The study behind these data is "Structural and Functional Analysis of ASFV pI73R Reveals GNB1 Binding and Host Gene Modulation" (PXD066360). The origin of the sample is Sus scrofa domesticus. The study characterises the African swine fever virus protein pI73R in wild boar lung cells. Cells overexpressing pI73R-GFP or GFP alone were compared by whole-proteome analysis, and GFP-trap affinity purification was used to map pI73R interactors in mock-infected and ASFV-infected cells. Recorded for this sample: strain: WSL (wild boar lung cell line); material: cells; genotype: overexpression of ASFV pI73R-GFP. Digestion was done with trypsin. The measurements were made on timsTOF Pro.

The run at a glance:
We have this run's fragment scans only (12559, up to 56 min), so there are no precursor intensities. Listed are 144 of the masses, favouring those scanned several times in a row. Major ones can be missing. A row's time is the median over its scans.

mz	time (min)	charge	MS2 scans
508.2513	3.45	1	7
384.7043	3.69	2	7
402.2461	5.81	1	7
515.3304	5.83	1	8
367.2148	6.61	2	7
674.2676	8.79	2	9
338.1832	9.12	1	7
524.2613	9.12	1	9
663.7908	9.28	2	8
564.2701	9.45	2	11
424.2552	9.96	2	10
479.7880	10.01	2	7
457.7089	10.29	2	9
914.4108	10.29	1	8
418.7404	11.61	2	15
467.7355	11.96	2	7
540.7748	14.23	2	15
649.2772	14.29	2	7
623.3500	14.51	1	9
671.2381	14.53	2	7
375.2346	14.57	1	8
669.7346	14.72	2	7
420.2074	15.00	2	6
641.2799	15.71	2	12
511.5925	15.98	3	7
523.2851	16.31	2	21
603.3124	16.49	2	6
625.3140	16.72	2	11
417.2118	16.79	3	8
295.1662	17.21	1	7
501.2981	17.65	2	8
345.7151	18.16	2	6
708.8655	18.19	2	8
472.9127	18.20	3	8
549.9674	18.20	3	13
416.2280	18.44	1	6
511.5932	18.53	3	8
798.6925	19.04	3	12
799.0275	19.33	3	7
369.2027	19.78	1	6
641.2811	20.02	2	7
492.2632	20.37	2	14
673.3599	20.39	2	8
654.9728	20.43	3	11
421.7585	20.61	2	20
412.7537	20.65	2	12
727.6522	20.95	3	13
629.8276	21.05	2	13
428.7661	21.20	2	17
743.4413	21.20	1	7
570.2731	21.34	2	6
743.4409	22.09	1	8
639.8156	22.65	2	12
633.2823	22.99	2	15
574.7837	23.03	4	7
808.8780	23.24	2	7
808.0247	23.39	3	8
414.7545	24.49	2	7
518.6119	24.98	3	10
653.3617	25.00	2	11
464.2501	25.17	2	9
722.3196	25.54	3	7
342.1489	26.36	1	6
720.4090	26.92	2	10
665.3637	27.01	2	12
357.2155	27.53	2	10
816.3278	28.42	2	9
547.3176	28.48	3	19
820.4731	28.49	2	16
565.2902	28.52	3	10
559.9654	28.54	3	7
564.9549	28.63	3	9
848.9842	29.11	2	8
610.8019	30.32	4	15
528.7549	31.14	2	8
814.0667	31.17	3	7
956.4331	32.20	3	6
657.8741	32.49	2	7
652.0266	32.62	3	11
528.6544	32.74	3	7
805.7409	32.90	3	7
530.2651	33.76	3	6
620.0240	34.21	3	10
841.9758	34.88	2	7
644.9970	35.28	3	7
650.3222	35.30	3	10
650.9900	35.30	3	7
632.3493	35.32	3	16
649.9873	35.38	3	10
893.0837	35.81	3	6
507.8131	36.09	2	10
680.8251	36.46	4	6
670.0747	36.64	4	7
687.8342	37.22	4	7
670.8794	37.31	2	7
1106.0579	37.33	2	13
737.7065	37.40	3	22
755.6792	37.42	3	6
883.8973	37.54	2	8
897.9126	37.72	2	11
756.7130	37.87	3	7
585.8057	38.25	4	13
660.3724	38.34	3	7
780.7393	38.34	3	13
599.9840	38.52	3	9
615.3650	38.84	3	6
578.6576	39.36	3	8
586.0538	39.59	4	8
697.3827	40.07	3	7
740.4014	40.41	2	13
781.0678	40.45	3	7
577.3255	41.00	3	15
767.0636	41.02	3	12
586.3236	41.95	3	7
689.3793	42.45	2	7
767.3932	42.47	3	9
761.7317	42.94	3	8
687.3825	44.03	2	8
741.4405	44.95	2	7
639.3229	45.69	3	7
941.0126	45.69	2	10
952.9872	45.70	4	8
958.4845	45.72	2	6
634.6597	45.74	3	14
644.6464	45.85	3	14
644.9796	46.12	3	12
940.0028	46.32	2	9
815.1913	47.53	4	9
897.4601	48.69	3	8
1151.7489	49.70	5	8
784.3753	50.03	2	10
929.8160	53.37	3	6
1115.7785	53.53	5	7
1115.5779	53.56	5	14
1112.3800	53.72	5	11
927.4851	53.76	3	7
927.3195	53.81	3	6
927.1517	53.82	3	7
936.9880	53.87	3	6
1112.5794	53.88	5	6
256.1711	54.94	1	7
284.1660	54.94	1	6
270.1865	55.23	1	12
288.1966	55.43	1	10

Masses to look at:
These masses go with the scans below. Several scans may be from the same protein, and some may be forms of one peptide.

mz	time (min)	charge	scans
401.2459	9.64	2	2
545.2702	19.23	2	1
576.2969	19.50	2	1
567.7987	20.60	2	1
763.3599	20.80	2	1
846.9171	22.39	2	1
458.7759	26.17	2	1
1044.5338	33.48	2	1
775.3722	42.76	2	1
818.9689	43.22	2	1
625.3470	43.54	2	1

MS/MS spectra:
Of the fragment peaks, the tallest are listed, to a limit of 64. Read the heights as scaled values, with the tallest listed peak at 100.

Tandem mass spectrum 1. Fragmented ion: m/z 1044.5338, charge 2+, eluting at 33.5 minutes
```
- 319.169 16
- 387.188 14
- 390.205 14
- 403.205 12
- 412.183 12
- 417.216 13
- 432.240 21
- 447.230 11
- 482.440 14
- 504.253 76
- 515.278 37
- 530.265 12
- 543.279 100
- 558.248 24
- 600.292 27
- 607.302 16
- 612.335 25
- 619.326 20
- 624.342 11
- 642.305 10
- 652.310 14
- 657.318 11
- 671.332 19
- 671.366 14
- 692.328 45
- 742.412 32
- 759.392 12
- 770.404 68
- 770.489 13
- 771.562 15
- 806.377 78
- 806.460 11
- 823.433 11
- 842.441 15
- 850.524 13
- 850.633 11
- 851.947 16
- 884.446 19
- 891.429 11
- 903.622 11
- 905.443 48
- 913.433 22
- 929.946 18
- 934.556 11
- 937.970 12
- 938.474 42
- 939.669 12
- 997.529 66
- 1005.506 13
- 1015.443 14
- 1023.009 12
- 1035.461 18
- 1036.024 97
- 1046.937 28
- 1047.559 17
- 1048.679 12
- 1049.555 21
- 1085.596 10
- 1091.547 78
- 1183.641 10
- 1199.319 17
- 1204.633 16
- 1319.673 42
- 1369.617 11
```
Candidate sequences:
  LTGDGVGAVNISVVNSTGGAGSR	0.99
Peak identities: 319.17 y3; 387.19 b4; 390.21 y4; 447.23 y5; 504.25 y6; 515.28 a6; 543.28 b6; 600.29 b7; 671.33 b8; 692.33 y8; 742.41 a9; 770.40 b9; 806.38 y9; 842.44 y19-H2O++; 884.45 b10; 905.44 y10; 997.53 b11; 1036.02 prec-NH3++; 1091.55 y12; 1183.64 b13; 1204.63 y13

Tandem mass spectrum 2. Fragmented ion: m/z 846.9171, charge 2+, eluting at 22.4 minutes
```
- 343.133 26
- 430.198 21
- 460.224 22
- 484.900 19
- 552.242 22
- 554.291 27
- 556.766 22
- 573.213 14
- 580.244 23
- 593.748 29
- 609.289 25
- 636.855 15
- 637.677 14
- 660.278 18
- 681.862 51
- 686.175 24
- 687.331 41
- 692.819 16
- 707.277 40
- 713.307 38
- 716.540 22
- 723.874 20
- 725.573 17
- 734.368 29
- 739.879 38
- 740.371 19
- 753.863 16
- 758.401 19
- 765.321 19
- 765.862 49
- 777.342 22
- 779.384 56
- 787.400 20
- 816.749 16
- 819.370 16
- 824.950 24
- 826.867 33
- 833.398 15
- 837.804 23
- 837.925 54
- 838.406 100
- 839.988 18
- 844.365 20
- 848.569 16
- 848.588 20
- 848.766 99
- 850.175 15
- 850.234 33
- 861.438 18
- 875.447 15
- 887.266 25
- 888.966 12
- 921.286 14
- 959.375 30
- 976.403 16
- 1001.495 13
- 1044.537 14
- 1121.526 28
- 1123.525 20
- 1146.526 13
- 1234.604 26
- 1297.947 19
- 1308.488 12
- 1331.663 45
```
Candidate sequences:
  SQDKLDQVSSEISEK	0.99
Peak identities: 430.20 internal-DQVS; 554.29 b5-H2O; 609.29 b11++; 681.86 y12++; 687.33 b6; 779.38 y7; 837.93 prec-H2O++; 838.41 prec-NH3++; 1001.50 b9; 1121.53 y10; 1234.60 y11

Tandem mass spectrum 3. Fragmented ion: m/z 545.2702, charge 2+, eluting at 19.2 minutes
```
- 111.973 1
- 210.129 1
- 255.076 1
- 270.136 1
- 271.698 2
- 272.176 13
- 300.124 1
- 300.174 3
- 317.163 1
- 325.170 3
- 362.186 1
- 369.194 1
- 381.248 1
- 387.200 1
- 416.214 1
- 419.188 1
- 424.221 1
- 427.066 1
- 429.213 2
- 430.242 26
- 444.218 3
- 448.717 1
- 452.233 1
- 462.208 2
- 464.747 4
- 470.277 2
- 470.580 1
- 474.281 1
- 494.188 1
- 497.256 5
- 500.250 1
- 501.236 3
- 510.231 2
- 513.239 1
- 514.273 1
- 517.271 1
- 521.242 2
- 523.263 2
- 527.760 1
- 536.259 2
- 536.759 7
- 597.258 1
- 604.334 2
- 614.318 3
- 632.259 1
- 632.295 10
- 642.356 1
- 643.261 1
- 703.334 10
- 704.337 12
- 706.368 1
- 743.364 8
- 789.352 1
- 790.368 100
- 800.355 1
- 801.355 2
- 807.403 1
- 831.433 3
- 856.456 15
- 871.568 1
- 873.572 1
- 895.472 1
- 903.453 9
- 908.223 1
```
Candidate sequences:
  WISASDPSAR	0.99
Peak identities: 272.18 a2; 300.17 b2; 369.19 b3-H2O; 387.20 b3; 430.24 y4; 452.23 y9++; 536.26 prec-H2O++; 536.76 prec-NH3++; 632.30 y6; 703.33 y7; 790.37 y8; 903.45 y9

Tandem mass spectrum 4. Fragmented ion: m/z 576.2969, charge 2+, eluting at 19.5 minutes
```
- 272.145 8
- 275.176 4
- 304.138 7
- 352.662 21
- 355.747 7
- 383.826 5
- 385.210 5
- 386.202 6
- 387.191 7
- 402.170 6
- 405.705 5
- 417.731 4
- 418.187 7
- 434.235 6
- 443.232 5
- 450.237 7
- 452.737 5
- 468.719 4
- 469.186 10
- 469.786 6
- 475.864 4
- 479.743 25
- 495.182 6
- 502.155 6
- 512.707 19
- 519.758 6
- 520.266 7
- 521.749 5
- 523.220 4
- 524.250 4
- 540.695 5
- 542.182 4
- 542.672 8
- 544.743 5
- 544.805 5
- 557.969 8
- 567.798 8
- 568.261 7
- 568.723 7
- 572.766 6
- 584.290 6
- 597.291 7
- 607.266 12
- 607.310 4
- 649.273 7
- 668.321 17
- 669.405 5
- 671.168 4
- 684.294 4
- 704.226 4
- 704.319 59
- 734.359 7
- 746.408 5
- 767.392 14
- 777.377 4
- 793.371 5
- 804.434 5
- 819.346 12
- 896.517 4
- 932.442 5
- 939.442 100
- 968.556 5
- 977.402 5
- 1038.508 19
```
Candidate sequences:
  IVGDVAYSEAK	0.98
Peak identities: 385.21 b4; 519.76 y10++; 597.29 y5; 668.32 y6; 767.39 y7; 939.44 y9; 1038.51 y10

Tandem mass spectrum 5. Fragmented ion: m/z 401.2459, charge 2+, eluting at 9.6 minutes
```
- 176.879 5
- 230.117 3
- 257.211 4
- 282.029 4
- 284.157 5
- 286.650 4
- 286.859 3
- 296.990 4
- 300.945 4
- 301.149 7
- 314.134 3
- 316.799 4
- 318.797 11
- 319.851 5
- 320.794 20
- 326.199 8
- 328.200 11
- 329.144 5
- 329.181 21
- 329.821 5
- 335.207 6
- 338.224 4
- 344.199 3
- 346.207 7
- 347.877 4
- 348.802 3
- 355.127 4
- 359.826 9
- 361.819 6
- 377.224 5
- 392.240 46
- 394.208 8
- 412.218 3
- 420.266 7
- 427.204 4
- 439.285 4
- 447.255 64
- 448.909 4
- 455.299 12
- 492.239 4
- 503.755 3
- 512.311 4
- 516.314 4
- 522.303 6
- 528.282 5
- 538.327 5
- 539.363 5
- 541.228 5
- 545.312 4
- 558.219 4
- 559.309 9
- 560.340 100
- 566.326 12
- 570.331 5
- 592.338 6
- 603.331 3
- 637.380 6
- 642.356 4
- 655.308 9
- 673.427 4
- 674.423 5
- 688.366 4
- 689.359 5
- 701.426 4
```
Candidate sequences:
  QIITQAK	0.90
Peak identities: 301.15 internal-TQA; 328.20 y3-H2O; 329.18 y3-NH3; 346.21 y3; 392.24 prec-H2O++; 447.26 y4; 560.34 y5; 566.33 b5-H2O; 673.43 y6

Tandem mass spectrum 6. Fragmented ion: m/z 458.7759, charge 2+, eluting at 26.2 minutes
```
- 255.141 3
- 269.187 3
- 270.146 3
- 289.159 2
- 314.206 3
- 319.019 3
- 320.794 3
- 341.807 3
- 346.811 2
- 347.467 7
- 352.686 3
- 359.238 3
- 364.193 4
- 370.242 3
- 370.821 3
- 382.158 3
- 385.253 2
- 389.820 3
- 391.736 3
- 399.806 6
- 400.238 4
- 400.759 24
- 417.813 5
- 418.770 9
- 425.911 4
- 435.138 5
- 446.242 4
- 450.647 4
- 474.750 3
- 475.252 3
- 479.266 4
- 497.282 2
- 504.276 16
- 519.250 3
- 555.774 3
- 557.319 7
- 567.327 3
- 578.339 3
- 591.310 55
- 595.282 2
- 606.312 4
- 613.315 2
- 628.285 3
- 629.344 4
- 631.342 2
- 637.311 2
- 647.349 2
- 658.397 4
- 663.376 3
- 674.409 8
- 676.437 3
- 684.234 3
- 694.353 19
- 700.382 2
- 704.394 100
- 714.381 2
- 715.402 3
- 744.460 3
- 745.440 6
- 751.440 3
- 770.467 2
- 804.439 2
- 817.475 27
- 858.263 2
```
Candidate sequences:
  VLLSSLER	0.95
Peak identities: 314.21 internal-LLS; 400.24 y7-H2O++; 504.28 y4; 591.31 y5; 704.39 y6; 817.48 y7

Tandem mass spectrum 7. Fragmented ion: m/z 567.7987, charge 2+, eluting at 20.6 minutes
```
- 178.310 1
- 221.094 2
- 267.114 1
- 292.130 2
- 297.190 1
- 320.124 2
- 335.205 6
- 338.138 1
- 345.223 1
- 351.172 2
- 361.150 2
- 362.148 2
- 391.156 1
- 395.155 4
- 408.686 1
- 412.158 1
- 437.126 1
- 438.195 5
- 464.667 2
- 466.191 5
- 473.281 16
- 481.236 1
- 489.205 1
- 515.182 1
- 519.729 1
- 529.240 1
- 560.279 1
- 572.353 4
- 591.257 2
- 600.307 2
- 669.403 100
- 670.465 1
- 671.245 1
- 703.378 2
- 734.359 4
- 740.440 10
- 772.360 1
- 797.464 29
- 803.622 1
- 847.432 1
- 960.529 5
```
Candidate sequences:
  SSYGAPVGAGIR	0.99
Peak identities: 292.13 internal-YGA; 320.12 b3-H2O; 335.21 y7++; 338.14 b3; 345.22 y3; 395.16 b4; 438.20 a5; 466.19 b5; 473.28 y5; 572.35 y6; 669.40 y7; 740.44 y8; 772.36 b9-H2O; 797.46 y9; 960.53 y10

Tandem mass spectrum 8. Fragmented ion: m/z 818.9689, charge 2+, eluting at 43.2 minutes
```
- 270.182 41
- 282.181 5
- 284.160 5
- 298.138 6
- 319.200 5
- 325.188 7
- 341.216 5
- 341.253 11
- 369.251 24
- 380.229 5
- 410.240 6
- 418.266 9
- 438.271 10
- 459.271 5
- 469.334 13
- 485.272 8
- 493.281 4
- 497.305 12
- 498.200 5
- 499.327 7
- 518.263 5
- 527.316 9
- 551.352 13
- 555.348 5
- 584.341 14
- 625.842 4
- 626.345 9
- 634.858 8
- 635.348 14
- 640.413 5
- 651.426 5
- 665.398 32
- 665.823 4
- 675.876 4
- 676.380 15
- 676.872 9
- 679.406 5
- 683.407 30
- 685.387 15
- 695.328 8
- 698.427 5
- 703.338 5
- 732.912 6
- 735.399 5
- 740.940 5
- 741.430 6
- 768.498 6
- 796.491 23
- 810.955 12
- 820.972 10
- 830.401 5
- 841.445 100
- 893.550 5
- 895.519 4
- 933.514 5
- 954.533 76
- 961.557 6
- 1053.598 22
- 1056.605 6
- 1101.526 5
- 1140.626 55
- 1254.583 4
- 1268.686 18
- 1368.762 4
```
Candidate sequences:
  GVIVQSVLPYYVATK	0.99
Peak identities: 270.18 b3; 319.20 y3; 341.22 internal-IVQ; 341.25 a4; 369.25 b4; 418.27 y4; 497.31 b5; 584.34 b6; 625.84 y11-H2O++; 626.35 y11-NH3++; 634.86 y11++; 665.40 b7-H2O; 675.88 y12-NH3++; 683.41 b7; 768.50 a8; 796.49 b8; 841.45 y7; 893.55 b9; 954.53 y8; 1053.60 y9; 1056.61 b10; 1140.63 y10; 1268.69 y11

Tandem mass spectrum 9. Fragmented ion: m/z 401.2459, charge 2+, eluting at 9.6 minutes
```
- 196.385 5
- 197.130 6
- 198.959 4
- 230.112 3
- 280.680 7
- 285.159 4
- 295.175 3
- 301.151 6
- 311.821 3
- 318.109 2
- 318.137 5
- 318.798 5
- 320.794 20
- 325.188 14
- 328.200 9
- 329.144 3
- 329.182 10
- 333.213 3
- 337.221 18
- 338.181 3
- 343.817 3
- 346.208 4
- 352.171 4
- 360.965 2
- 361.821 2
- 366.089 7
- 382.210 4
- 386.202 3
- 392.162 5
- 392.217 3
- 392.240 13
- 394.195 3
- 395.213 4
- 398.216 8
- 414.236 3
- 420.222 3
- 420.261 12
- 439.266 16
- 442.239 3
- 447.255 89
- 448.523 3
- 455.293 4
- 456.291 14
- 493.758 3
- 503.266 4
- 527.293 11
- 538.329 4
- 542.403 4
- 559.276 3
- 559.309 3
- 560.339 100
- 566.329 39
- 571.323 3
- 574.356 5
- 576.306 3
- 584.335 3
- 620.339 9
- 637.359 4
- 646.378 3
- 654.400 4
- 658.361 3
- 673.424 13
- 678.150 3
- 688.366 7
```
Same precursor as scan 5 and at about the same time. Recurring here: that scan's y3, y4, y5 and y6.
Candidate sequences:
  QIITQAK	0.98
Peak identities: 230.11 internal-TQ; 301.15 internal-TQA; 328.20 y3-H2O; 329.18 y3-NH3; 346.21 y3; 392.24 prec-H2O++; 414.24 internal-ITQA; 447.26 y4; 560.34 y5; 566.33 b5-H2O; 584.34 b5; 637.36 b6-H2O; 673.42 y6

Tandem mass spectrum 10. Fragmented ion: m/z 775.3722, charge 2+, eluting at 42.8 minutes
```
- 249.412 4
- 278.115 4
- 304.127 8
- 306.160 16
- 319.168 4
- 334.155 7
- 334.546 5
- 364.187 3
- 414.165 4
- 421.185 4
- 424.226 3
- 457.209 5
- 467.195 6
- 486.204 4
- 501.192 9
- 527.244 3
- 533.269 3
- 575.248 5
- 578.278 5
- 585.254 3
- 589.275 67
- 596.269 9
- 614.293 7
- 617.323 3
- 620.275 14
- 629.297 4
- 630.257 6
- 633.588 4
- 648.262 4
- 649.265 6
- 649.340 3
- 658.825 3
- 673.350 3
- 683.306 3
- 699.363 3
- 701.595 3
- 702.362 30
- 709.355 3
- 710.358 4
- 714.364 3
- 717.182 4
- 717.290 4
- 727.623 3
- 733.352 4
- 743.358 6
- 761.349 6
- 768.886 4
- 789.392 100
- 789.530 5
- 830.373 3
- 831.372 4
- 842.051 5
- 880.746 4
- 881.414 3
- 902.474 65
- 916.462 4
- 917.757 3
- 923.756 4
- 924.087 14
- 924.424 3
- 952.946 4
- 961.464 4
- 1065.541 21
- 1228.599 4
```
Candidate sequences:
  FSSYYLSLPADMR	0.99
Peak identities: 304.13 b3-H2O; 306.16 y2; 364.19 internal-YLS; 414.17 internal-SYY; 421.19 y3; 467.20 b4-H2O; 533.27 y9++; 589.28 y5; 630.26 b5-H2O; 648.26 b5; 702.36 y6; 733.35 a6; 761.35 b6; 789.39 y7; 830.37 b7-H2O; 902.47 y8; 961.46 b8; 1065.54 y9; 1228.60 y10

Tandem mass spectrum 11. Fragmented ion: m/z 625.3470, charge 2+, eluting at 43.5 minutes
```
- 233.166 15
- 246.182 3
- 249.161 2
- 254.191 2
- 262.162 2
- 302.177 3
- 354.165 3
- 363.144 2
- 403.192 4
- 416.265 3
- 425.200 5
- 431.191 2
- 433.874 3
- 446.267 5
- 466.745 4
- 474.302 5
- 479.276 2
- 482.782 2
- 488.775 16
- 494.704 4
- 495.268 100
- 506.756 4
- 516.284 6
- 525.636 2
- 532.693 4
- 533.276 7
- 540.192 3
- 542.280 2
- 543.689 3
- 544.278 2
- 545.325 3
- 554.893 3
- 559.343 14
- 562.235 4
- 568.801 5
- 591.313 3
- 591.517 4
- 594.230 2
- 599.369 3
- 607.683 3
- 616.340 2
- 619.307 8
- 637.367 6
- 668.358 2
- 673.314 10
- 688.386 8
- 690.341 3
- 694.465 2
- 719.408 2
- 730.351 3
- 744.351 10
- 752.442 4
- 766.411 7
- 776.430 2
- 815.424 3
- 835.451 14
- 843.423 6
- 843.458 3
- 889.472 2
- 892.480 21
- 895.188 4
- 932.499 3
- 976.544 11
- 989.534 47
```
Candidate sequences:
  LFPGFEIEAVK	0.99
Peak identities: 233.17 a2; 246.18 y2; 431.19 internal-PGFE; 446.27 y4; 495.27 y9++; 544.28 internal-PGFEI; 559.34 y5; 568.80 y10++; 616.34 prec-H2O++; 673.31 internal-PGFEIE; 688.39 y6; 835.45 y7; 892.48 y8; 989.53 y9

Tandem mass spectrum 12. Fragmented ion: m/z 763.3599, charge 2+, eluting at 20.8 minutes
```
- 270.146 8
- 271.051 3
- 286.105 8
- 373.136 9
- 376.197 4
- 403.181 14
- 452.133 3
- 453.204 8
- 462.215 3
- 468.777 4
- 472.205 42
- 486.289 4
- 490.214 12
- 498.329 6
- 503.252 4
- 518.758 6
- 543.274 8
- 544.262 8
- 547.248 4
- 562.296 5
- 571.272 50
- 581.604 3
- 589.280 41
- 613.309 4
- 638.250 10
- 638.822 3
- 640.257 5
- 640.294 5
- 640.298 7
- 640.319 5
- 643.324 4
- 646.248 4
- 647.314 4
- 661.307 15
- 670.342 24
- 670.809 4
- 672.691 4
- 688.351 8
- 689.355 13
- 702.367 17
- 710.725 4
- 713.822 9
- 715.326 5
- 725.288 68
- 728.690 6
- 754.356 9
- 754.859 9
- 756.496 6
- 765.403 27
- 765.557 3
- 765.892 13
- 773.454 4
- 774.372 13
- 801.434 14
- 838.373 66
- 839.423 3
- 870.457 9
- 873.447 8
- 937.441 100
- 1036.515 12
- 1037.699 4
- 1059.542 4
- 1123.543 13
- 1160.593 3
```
Candidate sequences:
  VSDTSVVLSM[+15.9949]DNSR	0.99
Peak identities: 376.20 y3; 403.18 b4; 472.21 b5-H2O; 490.21 b5; 518.76 y9++; 571.27 b6-H2O; 589.28 b6; 638.25 y5; 661.31 y12-H2O++; 670.34 b7-H2O; 688.35 b7; 713.82 y13++; 725.29 y6; 754.36 prec-H2O++; 754.86 prec-H2O++ isotope; 774.37 y7-CH4SO; 801.43 b8; 838.37 y7; 870.46 b9-H2O; 873.45 y8-CH4SO; 937.44 y8; 1036.52 y9; 1059.54 y10-CH4SO; 1123.54 y10; 1160.59 y11-CH4SO

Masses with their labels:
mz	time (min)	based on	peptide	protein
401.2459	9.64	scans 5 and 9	QIITQAK	Cytochrome c oxidase subunit NDUFA4 (A0A4X1TPE6)
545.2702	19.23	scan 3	WISASDPSAR	Asparagine synthetase [glutamine-hydrolyzing] (A0A480HJT1)
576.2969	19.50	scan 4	IVGDVAYSEAK	MTHFD1
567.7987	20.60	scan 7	SSYGAPVGAGIR	Keratin, type II cytoskeletal 7 (A0A4X1WC36) (or a close relative)
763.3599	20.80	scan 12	VSDTSVVLSM[+15.9949]DNSR	Keratin, type II cytoskeletal 7 (A0A4X1WC36) (or a close relative)
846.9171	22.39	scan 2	SQDKLDQVSSEISEK	HSD17B12
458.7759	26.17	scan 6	VLLSSLER	MTHFD1
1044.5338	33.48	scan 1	LTGDGVGAVNISVVNSTGGAGSR	Keratin, type II cytoskeletal 7 (A0A4X1WC36) (or a close relative)
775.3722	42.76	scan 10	FSSYYLSLPADMR	Asparagine synthetase [glutamine-hydrolyzing] (A0A480HJT1)
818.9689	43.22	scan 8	GVIVQSVLPYYVATK	HSD17B12
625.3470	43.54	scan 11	LFPGFEIEAVK	Asparagine synthetase [glutamine-hydrolyzing] (A0A480HJT1)

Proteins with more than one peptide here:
- Scans 1, 7 and 12: 3 peptides of Keratin, type II cytoskeletal 7 (A0A4X1WC36). These scans cover residues 56-67, 243-256 and 406-428 of its 468 residues.
- Scans 2 and 8: 2 peptides of Very-long-chain 3-oxoacyl-CoA reductase (HSD17B12, A0A4X1SHZ3). These scans cover residues 83-97 and 224-238 of its 312 residues.
- Scans 3, 10 and 11: 3 peptides of Asparagine synthetase [glutamine-hydrolyzing] (A0A480HJT1). These scans cover residues 222-232, 425-437 and 541-550 of its 561 residues.
- Scans 4 and 6: 2 peptides of C-1-tetrahydrofolate synthase, cytoplasmic (MTHFD1, A0A8D0SJK3). These scans cover residues 252-262 and 355-362 of its 982 residues.